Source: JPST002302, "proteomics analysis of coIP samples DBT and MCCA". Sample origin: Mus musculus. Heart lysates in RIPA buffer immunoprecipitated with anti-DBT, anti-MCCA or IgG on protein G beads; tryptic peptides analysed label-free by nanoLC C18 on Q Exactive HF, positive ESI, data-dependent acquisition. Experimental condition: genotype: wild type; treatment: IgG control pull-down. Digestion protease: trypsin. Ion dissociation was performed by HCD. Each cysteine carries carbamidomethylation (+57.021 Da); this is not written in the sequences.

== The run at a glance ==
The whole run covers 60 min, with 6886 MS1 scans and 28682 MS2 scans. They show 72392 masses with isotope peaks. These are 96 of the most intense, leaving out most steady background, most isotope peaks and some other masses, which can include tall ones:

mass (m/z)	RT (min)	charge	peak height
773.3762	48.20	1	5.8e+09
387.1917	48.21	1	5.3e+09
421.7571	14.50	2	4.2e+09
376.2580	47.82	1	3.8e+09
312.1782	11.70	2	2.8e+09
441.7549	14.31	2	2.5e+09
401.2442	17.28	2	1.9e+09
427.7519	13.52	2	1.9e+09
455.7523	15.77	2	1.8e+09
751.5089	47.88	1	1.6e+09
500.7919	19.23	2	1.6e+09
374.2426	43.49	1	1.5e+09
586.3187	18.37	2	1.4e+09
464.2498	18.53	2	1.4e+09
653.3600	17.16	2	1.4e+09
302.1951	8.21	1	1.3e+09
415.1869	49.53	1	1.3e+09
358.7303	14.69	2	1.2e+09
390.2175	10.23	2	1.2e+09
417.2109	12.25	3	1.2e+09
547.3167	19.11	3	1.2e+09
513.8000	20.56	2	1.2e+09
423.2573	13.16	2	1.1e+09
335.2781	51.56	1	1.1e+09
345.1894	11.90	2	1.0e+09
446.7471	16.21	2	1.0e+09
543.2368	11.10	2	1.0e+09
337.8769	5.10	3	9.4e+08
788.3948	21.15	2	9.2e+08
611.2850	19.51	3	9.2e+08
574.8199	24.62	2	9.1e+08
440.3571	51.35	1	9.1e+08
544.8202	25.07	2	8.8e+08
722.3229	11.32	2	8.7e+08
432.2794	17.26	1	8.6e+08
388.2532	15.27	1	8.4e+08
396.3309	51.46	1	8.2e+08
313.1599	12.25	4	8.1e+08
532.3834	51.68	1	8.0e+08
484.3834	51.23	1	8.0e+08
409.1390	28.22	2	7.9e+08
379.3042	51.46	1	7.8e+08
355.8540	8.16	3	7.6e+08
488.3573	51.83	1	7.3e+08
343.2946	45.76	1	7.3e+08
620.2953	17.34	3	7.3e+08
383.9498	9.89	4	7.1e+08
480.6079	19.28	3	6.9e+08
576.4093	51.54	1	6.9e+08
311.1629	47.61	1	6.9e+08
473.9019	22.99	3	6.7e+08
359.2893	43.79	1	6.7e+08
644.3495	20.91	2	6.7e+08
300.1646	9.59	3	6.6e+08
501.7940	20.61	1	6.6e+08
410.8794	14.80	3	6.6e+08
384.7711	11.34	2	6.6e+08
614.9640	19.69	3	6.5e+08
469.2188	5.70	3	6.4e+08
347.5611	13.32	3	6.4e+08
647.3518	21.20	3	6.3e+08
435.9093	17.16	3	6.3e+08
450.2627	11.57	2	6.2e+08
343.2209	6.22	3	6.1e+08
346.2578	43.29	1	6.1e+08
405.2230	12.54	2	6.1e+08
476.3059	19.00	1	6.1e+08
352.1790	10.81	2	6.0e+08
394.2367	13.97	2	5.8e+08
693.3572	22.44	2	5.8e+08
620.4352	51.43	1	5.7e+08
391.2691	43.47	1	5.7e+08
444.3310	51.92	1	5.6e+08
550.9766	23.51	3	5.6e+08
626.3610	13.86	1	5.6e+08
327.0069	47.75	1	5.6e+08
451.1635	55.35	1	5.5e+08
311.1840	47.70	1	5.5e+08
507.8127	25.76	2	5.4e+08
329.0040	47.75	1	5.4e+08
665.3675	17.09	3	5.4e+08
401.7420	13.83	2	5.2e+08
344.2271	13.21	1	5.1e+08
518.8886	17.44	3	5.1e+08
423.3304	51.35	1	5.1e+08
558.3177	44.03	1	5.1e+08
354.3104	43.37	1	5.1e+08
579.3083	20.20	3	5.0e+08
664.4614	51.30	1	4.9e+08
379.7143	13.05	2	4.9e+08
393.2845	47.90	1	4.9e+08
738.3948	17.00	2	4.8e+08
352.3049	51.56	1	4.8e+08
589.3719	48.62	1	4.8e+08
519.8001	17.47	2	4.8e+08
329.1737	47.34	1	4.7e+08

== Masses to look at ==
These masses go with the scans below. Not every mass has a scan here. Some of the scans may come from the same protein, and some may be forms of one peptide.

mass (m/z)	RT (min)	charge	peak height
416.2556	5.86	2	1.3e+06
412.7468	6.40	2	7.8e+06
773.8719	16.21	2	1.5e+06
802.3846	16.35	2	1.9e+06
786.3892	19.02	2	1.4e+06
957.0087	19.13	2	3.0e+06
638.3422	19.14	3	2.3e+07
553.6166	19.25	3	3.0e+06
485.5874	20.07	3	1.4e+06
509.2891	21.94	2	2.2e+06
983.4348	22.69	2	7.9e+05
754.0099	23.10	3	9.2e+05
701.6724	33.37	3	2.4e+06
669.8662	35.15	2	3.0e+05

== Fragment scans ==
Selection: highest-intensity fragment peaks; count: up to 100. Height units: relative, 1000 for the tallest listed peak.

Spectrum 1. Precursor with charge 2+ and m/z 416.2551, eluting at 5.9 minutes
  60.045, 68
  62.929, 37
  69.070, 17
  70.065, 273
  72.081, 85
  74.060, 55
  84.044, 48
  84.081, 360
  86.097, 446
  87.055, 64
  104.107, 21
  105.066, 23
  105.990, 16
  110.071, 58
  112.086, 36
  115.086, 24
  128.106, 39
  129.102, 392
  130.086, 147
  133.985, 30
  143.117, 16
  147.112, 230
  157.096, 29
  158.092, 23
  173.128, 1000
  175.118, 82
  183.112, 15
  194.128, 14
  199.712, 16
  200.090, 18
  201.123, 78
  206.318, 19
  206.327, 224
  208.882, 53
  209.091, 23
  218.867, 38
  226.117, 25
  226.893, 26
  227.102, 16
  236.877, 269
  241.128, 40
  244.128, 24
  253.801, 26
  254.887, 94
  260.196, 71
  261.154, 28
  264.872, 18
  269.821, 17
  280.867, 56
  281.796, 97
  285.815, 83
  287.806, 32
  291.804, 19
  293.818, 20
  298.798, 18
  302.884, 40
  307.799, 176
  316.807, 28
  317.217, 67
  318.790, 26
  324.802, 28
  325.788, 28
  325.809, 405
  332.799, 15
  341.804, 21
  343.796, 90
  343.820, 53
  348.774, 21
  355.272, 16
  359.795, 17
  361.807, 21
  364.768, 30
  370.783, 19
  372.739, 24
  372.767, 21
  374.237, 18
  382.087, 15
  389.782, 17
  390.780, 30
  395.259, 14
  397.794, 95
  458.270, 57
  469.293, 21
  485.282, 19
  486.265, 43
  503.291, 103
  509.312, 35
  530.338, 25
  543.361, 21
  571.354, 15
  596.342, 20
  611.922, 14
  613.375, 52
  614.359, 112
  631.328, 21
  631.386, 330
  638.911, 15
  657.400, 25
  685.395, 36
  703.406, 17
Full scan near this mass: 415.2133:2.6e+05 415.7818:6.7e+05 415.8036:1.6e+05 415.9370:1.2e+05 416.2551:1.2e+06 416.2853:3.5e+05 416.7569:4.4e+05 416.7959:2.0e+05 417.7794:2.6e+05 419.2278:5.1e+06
Fragment matches: 147.112 is y1, 261.154 is y2, 374.237 is y3, 530.338 is y4, 631.386 is y5, 372.739 is y6 2+, 201.123 is b2, 458.270 is b4, 571.354 is b5, 685.395 is b6, 129.102 is y1-H2O, 130.086 is y1-NH3, 244.128 is y2-NH3, 613.375 is y5-H2O, 614.359 is y5-NH3, 183.112 is b2-H2O, 60.045 is a1, 173.128 is a2, 543.361 is a5, 657.400 is a6, 485.282 is internal TRIN, 74.060 is Imm-T, 84.081 is Imm-K-NH3, 86.097 is Imm-L/I, 87.055 is Imm-N, 112.086 is Imm-R-NH3
Proposed peptides:
1. SITRINK - 99%
Source protein: Beta-casein (CSN2, P02666, Bos taurus), a common contaminant

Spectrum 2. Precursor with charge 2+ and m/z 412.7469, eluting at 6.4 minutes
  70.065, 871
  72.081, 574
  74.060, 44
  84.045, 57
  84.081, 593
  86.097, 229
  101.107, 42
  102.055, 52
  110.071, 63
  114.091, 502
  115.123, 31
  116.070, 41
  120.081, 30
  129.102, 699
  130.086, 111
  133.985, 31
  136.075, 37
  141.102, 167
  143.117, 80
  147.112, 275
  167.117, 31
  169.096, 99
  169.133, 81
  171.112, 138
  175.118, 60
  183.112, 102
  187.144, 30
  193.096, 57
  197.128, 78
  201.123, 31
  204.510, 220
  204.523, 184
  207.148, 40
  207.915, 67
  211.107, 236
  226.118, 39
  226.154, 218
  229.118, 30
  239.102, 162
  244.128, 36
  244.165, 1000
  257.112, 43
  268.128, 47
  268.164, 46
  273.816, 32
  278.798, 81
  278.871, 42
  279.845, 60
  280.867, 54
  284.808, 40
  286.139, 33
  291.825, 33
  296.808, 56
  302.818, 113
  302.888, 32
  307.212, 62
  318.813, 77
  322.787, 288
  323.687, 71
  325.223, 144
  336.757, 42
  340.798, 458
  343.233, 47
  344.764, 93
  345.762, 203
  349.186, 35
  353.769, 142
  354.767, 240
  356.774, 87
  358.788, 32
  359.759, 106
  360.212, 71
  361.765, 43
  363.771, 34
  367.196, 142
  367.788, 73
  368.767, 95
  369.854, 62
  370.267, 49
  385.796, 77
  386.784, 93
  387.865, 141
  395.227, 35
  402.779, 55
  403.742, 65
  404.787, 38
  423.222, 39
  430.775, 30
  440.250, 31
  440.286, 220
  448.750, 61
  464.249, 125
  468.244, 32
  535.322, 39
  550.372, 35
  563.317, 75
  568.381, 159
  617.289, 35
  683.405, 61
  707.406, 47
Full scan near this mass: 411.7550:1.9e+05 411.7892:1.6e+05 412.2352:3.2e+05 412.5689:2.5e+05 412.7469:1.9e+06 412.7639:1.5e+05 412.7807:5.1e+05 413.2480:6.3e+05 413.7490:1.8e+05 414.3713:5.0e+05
Fragment matches: no assignments
Proposed peptides: no confident match

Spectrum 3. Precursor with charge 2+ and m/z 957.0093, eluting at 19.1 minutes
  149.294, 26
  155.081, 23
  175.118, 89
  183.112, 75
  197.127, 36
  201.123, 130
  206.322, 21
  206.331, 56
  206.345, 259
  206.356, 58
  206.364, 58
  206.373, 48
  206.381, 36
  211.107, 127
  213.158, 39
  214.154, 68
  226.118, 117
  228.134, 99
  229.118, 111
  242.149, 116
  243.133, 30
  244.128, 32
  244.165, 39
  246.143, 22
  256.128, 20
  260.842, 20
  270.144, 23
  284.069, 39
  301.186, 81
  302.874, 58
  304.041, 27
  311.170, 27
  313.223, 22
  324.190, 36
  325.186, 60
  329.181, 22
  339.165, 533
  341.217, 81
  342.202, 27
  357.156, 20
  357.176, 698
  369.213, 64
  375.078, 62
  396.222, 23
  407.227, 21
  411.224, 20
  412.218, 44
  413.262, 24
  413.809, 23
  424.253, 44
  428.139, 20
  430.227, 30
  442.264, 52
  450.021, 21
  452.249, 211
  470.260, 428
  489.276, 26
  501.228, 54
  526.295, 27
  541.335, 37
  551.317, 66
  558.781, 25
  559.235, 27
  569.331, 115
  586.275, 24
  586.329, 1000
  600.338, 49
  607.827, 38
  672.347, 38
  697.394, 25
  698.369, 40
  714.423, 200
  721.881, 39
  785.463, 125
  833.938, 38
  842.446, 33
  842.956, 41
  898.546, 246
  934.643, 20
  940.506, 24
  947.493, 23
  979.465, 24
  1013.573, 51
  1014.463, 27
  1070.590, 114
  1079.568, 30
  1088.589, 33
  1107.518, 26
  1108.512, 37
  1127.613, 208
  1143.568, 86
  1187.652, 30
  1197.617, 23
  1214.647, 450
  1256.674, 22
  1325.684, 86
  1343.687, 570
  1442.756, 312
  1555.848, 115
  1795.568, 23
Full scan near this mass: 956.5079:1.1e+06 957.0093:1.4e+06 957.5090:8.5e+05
Fragment matches: no assignments
Proposed peptides: no confident match

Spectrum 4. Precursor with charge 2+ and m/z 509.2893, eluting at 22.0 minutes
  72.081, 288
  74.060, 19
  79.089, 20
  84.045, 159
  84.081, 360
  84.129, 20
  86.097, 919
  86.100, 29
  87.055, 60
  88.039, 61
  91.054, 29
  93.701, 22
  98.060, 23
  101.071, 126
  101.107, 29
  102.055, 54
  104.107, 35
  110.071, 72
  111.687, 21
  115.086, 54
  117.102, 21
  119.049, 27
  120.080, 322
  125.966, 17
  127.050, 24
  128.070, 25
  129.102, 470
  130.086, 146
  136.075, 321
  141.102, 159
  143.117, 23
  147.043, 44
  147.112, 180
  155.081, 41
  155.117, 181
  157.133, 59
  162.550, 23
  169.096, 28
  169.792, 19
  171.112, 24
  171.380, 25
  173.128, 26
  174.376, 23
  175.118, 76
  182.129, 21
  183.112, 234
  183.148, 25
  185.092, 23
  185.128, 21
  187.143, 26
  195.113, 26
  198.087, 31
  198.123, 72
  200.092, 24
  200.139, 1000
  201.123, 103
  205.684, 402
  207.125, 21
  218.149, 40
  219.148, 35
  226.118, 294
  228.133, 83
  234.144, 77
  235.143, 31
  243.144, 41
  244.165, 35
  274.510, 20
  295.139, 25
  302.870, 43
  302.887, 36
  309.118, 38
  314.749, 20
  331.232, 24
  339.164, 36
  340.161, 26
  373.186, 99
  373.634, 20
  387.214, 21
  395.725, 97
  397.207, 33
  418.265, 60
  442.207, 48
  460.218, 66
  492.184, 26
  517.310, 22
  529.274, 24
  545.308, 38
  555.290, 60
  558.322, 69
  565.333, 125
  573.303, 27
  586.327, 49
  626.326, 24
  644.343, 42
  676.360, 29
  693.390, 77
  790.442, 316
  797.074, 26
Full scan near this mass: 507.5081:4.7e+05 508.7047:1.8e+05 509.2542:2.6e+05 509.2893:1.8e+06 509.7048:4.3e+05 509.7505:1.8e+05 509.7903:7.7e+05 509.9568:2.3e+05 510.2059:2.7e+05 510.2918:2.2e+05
Fragment matches: 147.112 is y1, 218.149 is y2, 331.232 is y3, 418.265 is y4, 565.333 is y5, 693.390 is y6, 790.442 is y7, 395.725 is y7 2+, 228.133 is b2, 129.102 is y1-H2O, 130.086 is y1-NH3, 201.123 is y2-NH3, 676.360 is y6-NH3, 387.214 is y7-NH3 2+, 87.055 is a1, 200.139 is a2, 373.186 is internal PQF, 460.218 is internal PQFS, 573.303 is internal PQFSL, 84.045 is Imm-Q-NH3, 84.081 is Imm-K-NH3, 86.097 is Imm-L/I, 101.071 is Imm-Q, 101.107 is Imm-K, 120.080 is Imm-F
Proposed peptides:
1. NIPQFSLAK - 99%
Source protein: AFG1-like ATPase (Afg1l, Q3V384)

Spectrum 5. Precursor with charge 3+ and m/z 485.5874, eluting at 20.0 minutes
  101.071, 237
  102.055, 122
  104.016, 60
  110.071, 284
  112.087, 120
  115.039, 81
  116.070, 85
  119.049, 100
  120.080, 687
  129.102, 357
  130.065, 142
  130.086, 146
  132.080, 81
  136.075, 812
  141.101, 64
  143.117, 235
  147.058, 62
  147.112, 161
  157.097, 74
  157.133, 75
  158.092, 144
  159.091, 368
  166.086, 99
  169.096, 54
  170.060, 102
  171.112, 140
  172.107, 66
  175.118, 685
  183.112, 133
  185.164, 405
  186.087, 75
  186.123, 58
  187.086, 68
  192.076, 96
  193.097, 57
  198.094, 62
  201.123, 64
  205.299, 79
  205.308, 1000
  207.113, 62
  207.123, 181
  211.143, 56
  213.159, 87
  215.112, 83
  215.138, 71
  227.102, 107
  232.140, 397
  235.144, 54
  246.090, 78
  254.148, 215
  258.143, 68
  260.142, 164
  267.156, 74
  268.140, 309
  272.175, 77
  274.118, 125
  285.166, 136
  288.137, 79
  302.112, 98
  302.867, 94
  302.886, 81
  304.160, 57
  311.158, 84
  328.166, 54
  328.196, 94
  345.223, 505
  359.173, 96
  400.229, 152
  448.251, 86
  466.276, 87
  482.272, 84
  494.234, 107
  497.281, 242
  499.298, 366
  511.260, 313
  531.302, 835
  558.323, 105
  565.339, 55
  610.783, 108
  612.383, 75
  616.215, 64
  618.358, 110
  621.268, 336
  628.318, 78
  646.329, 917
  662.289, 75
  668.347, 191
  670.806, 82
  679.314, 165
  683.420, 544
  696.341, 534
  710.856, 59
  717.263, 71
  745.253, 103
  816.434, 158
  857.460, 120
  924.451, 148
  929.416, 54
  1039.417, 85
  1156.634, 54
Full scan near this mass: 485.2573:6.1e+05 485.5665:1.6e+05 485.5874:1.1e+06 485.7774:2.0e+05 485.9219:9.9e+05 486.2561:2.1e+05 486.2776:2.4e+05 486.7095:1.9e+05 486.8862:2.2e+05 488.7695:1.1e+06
Fragment matches: 175.118 is y1, 232.140 is y2, 345.223 is y3, 531.302 is y4, 646.329 is y5, 816.434 is y7, 285.166 is b2, 511.260 is b4, 696.341 is b6, 924.451 is b8, 158.092 is y1-NH3, 215.112 is y2-NH3, 328.196 is y3-NH3, 628.318 is y5-H2O, 267.156 is b2-H2O, 268.140 is b2-NH3, 494.234 is b4-NH3, 311.158 is b5-H2O 2+, 679.314 is b6-NH3, 101.071 is a1, 668.347 is a6, 102.055 is Imm-E, 112.087 is Imm-R-NH3, 159.091 is Imm-W
Proposed peptides:
1. QRPEQGLDWIGR - 99%
Source protein: Fd (A2NXE9)

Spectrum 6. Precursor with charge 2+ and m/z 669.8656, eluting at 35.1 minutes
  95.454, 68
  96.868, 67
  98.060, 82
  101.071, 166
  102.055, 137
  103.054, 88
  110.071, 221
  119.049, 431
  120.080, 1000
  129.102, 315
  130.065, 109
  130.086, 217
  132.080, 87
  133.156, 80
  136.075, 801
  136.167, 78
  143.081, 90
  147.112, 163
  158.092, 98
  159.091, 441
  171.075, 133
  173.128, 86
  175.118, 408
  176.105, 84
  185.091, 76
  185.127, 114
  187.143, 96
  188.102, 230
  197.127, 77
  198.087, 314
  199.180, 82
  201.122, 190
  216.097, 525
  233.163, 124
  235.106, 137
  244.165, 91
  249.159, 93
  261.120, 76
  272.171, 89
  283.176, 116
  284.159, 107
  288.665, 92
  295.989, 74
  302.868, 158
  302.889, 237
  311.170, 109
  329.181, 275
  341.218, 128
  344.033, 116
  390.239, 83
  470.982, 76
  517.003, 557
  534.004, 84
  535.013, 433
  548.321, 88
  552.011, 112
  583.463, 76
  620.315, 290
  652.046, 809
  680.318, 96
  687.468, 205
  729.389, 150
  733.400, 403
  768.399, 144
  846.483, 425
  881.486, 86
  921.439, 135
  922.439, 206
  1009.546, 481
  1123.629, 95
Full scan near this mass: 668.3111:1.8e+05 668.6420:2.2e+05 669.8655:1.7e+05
Fragment matches: 175.118 is y1, 846.483 is y7, 1009.546 is y8, 216.097 is b2, 329.181 is b3, 158.092 is y1-NH3, 198.087 is b2-H2O, 311.170 is b3-H2O, 188.102 is a2, 390.239 is internal LYL, 101.071 is Imm-Q, 136.075 is Imm-Y
Proposed peptides:
1. NTLYLQMSIVR via the M+1 peak - 99%
Source protein: IgG1 heavy chain VDJ region (X5J5G0)

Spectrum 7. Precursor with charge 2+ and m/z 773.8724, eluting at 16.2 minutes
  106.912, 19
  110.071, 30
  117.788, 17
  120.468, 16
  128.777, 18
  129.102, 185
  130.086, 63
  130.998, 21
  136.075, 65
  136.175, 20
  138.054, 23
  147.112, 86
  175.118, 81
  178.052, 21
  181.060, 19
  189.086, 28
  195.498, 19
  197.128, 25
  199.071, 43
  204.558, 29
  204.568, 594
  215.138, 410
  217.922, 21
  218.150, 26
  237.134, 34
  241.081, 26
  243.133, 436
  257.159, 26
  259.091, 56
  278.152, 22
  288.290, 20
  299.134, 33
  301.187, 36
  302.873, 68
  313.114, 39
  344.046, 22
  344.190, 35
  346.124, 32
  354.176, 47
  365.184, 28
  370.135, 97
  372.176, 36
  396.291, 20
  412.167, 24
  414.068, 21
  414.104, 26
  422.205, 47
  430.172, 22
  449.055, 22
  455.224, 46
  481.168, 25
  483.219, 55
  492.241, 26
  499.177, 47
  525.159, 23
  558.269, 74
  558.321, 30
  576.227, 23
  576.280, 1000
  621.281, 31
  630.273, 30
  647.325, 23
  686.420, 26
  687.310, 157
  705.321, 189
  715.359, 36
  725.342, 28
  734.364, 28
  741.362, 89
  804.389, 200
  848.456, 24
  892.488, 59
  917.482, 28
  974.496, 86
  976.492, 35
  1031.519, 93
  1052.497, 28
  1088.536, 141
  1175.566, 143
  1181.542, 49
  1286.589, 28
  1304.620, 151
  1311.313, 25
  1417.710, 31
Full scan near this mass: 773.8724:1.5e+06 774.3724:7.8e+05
Fragment matches: 147.112 is y1, 278.152 is y2, 365.184 is y3, 422.205 is y4, 576.280 is y6, 705.321 is y7, 804.389 is y8, 917.482 is y9, 974.496 is y10, 1031.519 is y11, 1088.536 is y12, 1175.566 is y13, 1304.620 is y14, 243.133 is b2, 372.176 is b3, 630.273 is b7, 129.102 is y1-H2O, 130.086 is y1-NH3, 558.269 is y6-H2O, 687.310 is y7-H2O, 1286.589 is y14-H2O, 725.342 is b8-H2O, 215.138 is a2, 241.081 is internal EE-H2O, 259.091 is internal EE, 299.134 is internal PGGS, 346.124 is internal EES, 430.172 is internal PGGSM
Proposed peptides:
1. LEESGGGLVQ(deam)PGGSMK - 90%
2. IEESGGGLVQ(deam)PGGSMK - 10%
The I/L forms fit the peaks equally well.
Source protein: Igh protein (Igh, Q6PIP8)

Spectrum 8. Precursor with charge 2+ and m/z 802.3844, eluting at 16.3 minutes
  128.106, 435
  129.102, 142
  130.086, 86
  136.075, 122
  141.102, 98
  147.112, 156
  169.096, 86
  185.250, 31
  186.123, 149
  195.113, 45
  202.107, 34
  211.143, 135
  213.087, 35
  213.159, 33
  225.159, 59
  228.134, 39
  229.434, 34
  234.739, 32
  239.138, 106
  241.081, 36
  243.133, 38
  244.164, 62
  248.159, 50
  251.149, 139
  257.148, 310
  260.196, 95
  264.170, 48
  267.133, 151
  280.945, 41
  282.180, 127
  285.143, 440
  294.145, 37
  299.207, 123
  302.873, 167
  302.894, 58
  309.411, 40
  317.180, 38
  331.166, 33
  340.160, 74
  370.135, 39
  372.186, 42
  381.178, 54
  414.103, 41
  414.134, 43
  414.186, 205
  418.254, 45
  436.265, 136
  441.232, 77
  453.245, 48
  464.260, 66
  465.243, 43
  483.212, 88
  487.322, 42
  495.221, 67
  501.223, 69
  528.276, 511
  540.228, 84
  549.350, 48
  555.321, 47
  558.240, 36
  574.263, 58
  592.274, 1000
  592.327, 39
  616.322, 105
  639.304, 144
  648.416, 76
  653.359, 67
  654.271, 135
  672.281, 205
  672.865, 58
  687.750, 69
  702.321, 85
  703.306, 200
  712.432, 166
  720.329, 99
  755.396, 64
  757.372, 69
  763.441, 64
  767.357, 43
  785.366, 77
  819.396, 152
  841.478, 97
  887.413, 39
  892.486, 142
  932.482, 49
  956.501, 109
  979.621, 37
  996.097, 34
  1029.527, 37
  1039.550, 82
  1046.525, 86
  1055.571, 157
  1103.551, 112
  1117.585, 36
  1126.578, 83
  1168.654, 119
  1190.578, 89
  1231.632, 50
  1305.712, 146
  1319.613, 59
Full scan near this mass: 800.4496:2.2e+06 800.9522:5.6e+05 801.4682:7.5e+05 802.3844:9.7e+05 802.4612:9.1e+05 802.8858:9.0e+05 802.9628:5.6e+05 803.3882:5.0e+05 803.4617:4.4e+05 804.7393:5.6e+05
Fragment matches: 147.112 is y1, 294.145 is y2, 381.178 is y3, 495.221 is y5, 592.274 is y6, 720.329 is y7, 819.396 is y8, 932.482 is y9, 1046.525 is y11, 1103.551 is y12, 1190.578 is y13, 1319.613 is y14, 285.143 is b2, 414.186 is b3, 558.240 is b5, 672.281 is b7, 785.366 is b8, 129.102 is y1-H2O, 130.086 is y1-NH3, 317.180 is y3-CH4SO, 528.276 is y6-CH4SO, 574.263 is y6-H2O, 702.321 is y7-H2O, 703.306 is y7-NH3, 755.396 is y8-CH4SO, 1039.550 is y12-CH4SO, 1126.578 is y13-CH4SO, 267.133 is b2-H2O, 540.228 is b5-H2O, 654.271 is b7-H2O, 767.357 is b8-H2O, 128.106 is a1, 257.148 is a2, 757.372 is a8, 213.159 is internal LV, 228.134 is internal VQ, 340.160 is internal QPGG
Proposed peptides:
1. (ac)-LEESGGGLVQPGGSM(ox)K - 75%
2. (ac)-IEESGGGLVQPGGSM(ox)K - 10%
3. something unlisted - 15%
The I/L forms fit the peaks equally well.
Source protein: Igh protein (Igh, Q6PIP8)

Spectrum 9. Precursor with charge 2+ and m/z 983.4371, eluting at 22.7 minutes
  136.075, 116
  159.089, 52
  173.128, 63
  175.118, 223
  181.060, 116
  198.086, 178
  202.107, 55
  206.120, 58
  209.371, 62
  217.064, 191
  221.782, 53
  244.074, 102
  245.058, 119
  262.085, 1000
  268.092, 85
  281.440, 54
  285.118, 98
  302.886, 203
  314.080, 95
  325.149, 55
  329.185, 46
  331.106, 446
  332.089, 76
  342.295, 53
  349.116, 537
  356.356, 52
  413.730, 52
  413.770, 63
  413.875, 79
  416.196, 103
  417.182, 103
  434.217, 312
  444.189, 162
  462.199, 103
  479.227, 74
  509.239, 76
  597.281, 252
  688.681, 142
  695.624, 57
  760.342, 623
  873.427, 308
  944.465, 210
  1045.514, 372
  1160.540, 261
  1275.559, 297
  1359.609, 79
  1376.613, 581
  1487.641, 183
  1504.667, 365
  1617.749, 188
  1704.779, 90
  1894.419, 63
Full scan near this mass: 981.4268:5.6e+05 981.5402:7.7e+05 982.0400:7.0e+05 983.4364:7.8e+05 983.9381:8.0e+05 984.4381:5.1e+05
Fragment matches: no assignments
Proposed peptides: no confident match

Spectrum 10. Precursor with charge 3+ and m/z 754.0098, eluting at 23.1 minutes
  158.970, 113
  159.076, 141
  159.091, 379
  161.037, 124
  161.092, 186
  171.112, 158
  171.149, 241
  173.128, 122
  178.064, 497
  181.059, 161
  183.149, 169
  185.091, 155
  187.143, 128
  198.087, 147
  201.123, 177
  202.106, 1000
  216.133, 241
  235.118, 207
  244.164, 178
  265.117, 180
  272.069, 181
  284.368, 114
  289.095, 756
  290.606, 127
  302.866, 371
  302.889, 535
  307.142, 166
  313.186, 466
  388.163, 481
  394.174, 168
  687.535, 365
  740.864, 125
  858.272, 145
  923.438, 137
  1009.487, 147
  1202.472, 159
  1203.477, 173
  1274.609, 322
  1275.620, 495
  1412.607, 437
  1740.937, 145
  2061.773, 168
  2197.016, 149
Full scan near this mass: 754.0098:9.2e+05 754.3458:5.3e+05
Fragment matches: 307.142 is y2, 394.174 is y3, 1202.472 is y9, 1412.607 is y11, 289.095 is b2, 388.163 is b3, 272.069 is b2-NH3, 313.186 is internal PSK, 159.091 is Imm-W, 1203.477 is y9 isotope
Proposed peptides:
1. CQVFPSKPISWEDQYSCK via the M+1 peak - 90%
Source protein: Protein cereblon (Crbn, Q8C7D2)

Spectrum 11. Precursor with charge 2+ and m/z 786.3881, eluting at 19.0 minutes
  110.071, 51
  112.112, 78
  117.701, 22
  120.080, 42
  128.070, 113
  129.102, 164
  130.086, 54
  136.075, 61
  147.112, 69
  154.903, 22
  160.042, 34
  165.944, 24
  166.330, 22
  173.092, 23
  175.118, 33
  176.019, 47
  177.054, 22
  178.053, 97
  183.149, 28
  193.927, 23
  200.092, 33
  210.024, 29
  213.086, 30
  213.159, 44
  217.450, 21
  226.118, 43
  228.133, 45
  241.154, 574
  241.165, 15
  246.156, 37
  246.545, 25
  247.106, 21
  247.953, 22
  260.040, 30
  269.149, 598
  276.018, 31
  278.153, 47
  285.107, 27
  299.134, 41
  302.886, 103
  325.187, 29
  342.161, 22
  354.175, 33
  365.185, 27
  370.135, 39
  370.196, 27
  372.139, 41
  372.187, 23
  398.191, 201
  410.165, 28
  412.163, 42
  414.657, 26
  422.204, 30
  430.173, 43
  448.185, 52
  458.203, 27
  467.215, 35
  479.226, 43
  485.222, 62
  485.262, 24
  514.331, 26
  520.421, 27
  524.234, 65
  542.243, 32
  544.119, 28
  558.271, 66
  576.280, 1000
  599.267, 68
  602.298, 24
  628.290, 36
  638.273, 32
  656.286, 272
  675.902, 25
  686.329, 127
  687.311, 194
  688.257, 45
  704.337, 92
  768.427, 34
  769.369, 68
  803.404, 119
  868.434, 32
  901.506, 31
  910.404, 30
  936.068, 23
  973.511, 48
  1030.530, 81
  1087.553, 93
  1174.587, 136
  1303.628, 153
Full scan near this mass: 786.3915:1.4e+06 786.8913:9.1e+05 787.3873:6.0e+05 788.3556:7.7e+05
Against scan 7, the neutral mass is about 25.03 Da heavier. The peaks in common include that scan's y1, y2, y3, y4 and y6.
Fragment matches: 147.112 is y1, 278.153 is y2, 365.185 is y3, 422.204 is y4, 479.226 is y5, 576.280 is y6, 704.337 is y7, 803.404 is y8, 973.511 is y10, 1030.530 is y11, 1087.553 is y12, 1174.587 is y13, 1303.628 is y14, 269.149 is b2, 398.191 is b3, 485.222 is b4, 542.243 is b5, 599.267 is b6, 656.286 is b7, 769.369 is b8, 868.434 is b9, 129.102 is y1-H2O, 130.086 is y1-NH3, 558.271 is y6-H2O, 686.329 is y7-H2O, 687.311 is y7-NH3, 467.215 is b4-H2O, 524.234 is b5-H2O, 638.273 is b7-H2O, 112.112 is a1, 241.154 is a2, 370.196 is a3, 628.290 is a7, 213.159 is internal LV, 226.118 is internal QP, 228.133 is internal VQ, 299.134 is internal PGGS, 325.187 is internal VQP, 430.173 is internal PGGSM
Proposed peptides:
1. (+26)-LEESGGGLVQPGGSMK - 80%
2. (+26)-IEESGGGLVQPGGSMK - 10%
The I/L forms fit the peaks equally well.
Source protein: Igh protein (Igh, Q6PIP8)

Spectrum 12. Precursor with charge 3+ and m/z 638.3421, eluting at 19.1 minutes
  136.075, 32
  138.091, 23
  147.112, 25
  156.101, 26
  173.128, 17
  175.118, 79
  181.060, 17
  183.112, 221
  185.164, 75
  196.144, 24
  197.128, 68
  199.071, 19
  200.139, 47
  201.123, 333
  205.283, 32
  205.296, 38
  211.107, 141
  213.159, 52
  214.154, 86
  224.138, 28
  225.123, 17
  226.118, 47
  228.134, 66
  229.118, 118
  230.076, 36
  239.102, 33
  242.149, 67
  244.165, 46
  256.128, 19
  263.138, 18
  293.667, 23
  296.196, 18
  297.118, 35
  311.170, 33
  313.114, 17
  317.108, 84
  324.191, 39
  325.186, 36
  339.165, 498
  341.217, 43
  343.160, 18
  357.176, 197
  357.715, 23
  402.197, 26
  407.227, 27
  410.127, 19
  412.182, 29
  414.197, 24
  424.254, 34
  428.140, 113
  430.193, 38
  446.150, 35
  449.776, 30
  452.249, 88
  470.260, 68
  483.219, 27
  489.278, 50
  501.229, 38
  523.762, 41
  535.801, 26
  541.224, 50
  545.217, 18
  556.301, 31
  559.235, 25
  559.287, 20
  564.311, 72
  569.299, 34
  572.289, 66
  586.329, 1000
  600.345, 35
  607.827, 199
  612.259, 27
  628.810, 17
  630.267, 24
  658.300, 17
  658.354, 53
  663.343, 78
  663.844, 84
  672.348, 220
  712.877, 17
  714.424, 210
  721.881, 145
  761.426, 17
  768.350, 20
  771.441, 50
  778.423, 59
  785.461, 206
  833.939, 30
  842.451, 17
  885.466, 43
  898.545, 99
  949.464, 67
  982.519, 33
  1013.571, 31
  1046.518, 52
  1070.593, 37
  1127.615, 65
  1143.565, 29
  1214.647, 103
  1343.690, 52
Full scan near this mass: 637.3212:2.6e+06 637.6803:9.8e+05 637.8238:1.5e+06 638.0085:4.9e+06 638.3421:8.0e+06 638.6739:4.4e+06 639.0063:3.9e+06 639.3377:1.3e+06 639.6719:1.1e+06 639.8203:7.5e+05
Fragment matches: 175.118 is y1, 721.881 is y13 2+, 778.423 is y14 2+, 842.451 is y15 2+, 229.118 is b2, 357.176 is b3, 470.260 is b4, 712.877 is b13 2+, 833.939 is b15 2+, 211.107 is b2-H2O, 339.165 is b3-H2O, 452.249 is b4-H2O, 201.123 is a2, 242.149 is internal GAL
Proposed peptides:
1. LDQLEGALQQAKEELAR via the M+1 peak - 40%
2. something unlisted - 60%
Source protein: Keratin, type II cytoskeletal 72 (Krt72, Q6IME9) (or a close relative), a common contaminant, if the peptide is right

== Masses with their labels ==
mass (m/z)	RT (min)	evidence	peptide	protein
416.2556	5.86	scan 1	SITRINK	CSN2 of Bos taurus, a contaminant
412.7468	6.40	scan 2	unassigned	-
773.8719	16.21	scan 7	LEESGGGLVQ(deam)PGGSMK	Igh
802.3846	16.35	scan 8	(ac)-LEESGGGLVQPGGSM(ox)K (I or L uncertain)	Igh
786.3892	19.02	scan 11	(+26)-LEESGGGLVQPGGSMK (I or L uncertain)	Igh
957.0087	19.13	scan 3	unassigned	-
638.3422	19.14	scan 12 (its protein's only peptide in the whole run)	LDQLEGALQQAKEELAR via the M+1 peak (only a guess)	Krt72 (or a close relative), a contaminant, if the peptide is right (rests on one peptide)
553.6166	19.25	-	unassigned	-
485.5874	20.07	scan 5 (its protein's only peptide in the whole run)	QRPEQGLDWIGR	Fd (A2NXE9) (rests on one peptide)
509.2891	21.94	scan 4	NIPQFSLAK	Afg1l
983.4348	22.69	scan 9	unassigned	-
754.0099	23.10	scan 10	CQVFPSKPISWEDQYSCK via the M+1 peak	Crbn
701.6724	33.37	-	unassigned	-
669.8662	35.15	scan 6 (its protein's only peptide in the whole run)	NTLYLQMSIVR via the M+1 peak	IgG1 heavy chain VDJ region (X5J5G0) (rests on one peptide)